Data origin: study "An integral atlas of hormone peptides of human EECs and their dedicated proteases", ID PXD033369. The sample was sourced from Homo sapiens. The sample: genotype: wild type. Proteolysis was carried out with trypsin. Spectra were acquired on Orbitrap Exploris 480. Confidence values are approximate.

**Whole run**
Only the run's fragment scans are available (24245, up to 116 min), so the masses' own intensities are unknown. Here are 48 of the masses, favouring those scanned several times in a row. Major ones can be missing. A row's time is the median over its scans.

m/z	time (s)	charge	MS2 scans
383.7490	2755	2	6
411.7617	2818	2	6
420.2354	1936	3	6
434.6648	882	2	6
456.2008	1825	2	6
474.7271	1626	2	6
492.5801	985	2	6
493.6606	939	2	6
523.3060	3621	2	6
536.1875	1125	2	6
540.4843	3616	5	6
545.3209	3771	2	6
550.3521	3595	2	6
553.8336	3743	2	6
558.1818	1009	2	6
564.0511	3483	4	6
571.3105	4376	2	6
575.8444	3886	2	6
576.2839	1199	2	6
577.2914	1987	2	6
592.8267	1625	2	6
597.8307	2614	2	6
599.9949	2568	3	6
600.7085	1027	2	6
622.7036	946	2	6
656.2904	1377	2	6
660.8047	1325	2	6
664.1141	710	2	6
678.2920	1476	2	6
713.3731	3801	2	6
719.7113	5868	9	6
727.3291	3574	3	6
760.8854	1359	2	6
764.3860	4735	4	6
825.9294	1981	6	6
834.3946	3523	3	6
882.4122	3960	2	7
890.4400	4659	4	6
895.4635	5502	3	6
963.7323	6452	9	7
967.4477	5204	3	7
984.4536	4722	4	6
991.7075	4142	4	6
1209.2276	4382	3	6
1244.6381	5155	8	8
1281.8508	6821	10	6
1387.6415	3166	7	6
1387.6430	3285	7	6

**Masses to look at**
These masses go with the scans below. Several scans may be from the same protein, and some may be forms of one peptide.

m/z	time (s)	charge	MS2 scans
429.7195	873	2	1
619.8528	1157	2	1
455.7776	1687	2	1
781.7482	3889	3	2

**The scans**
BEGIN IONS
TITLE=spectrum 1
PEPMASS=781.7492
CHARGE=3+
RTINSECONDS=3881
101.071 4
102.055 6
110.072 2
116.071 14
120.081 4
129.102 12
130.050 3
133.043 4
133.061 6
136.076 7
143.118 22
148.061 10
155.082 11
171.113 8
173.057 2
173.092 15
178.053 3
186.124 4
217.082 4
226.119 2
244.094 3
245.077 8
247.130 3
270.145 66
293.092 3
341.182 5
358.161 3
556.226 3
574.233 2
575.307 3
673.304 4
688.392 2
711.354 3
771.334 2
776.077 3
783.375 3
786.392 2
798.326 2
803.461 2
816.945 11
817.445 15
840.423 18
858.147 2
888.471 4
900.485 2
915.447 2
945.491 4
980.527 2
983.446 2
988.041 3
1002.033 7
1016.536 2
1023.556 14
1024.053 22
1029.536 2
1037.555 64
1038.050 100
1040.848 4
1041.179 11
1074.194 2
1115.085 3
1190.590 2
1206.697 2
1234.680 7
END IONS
Peptide: DVSRPAVDPAANRLGLPC(cam)LAPGP
Conf.: fairly high, 90%
Competing matches: none in contention
Peaks accounted for: 116.071 y1, 133.043 immonium C(cam), 155.082 y2-H2O, 173.092 y2, 226.119 internal APG, 270.145 y3, 341.182 y4, 711.354 y7, 776.077 precursor-NH3³⁺, 816.945 b16²⁺, 817.445 b16²⁺+i, 840.423 b8, 945.491 b18²⁺, 1002.033 b19²⁺, 1037.555 b20²⁺, 1038.050 b20²⁺+i

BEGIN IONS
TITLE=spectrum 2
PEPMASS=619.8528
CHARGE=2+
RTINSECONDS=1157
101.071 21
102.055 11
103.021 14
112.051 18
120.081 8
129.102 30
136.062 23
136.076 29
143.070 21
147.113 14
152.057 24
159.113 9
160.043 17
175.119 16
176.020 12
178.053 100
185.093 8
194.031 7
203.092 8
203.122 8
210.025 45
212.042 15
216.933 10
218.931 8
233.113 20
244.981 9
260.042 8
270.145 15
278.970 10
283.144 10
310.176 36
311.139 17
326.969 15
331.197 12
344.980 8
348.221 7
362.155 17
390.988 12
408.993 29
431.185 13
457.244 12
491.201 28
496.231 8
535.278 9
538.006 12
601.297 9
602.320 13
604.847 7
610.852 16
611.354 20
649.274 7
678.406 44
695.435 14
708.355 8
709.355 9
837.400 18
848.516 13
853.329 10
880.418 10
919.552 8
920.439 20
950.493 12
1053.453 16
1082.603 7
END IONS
Peptide: SSQAGIPVRAPR
Conf.: fairly high, 90%
Competing matches: none in contention
Peaks accounted for: 101.071 immonium Q, 175.119 y1, 348.221 y6²⁺, 431.185 b5, 610.852 precursor-H2O²⁺, 611.354 precursor-H2O²⁺+i, 678.406 y6-NH3, 695.435 y6, 848.516 y8-NH3, 919.552 y9-NH3, 950.493 b10-NH3

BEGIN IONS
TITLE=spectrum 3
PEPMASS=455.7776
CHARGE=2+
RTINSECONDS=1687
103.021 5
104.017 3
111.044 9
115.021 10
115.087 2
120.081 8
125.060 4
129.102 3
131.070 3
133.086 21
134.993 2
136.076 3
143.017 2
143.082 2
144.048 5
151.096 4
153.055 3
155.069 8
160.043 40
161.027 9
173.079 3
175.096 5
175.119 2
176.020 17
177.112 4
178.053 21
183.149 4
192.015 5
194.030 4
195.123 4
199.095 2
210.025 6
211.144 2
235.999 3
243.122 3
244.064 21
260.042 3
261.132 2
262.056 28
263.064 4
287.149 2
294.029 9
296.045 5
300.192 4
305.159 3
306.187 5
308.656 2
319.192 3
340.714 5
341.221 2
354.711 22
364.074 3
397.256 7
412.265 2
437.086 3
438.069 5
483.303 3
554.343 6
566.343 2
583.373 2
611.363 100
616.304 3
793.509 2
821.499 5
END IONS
Peptide: ALRAAAGPLA
Conf.: high, 99%
Competing matches: none in contention
Peaks accounted for: 300.192 y3, 306.187 b7²⁺, 354.711 b8²⁺, 412.265 b4, 483.303 b5, 554.343 b6, 611.363 b7, 793.509 a9, 821.499 b9

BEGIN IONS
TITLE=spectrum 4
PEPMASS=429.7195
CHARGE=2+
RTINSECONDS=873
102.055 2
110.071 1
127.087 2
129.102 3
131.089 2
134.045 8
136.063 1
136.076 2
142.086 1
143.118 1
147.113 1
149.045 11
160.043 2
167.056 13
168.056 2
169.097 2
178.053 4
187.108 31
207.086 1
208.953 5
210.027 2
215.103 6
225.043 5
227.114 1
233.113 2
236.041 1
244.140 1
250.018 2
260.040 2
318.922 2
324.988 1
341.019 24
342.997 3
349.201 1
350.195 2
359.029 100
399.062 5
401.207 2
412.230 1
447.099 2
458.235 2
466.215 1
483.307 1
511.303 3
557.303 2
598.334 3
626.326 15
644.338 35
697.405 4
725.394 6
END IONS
Peptide: DVSRPAVD
Conf.: high, 98%
Competing matches: none in contention
Peaks accounted for: 134.045 y1, 187.108 a2, 215.103 b2, 233.113 y2, 401.207 y4, 412.230 internal SRPA, 458.235 b4, 557.303 y5, 598.334 a6, 626.326 b6, 644.338 y6, 697.405 a7, 725.394 b7

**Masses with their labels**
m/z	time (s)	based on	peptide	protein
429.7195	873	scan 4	DVSRPAVD	NPW
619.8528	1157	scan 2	SSQAGIPVRAPR	NPW
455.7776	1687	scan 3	ALRAAAGPLA	NPW
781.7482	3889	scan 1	DVSRPAVDPAANRLGLPC(cam)LAPGP	NPW

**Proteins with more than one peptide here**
- Scans 1, 2, 3 and 4: 4 peptides of Neuropeptide W (NPW, Q8N729). These scans cover residues 65-74, 105-116 and 142-164 of its 165 residues.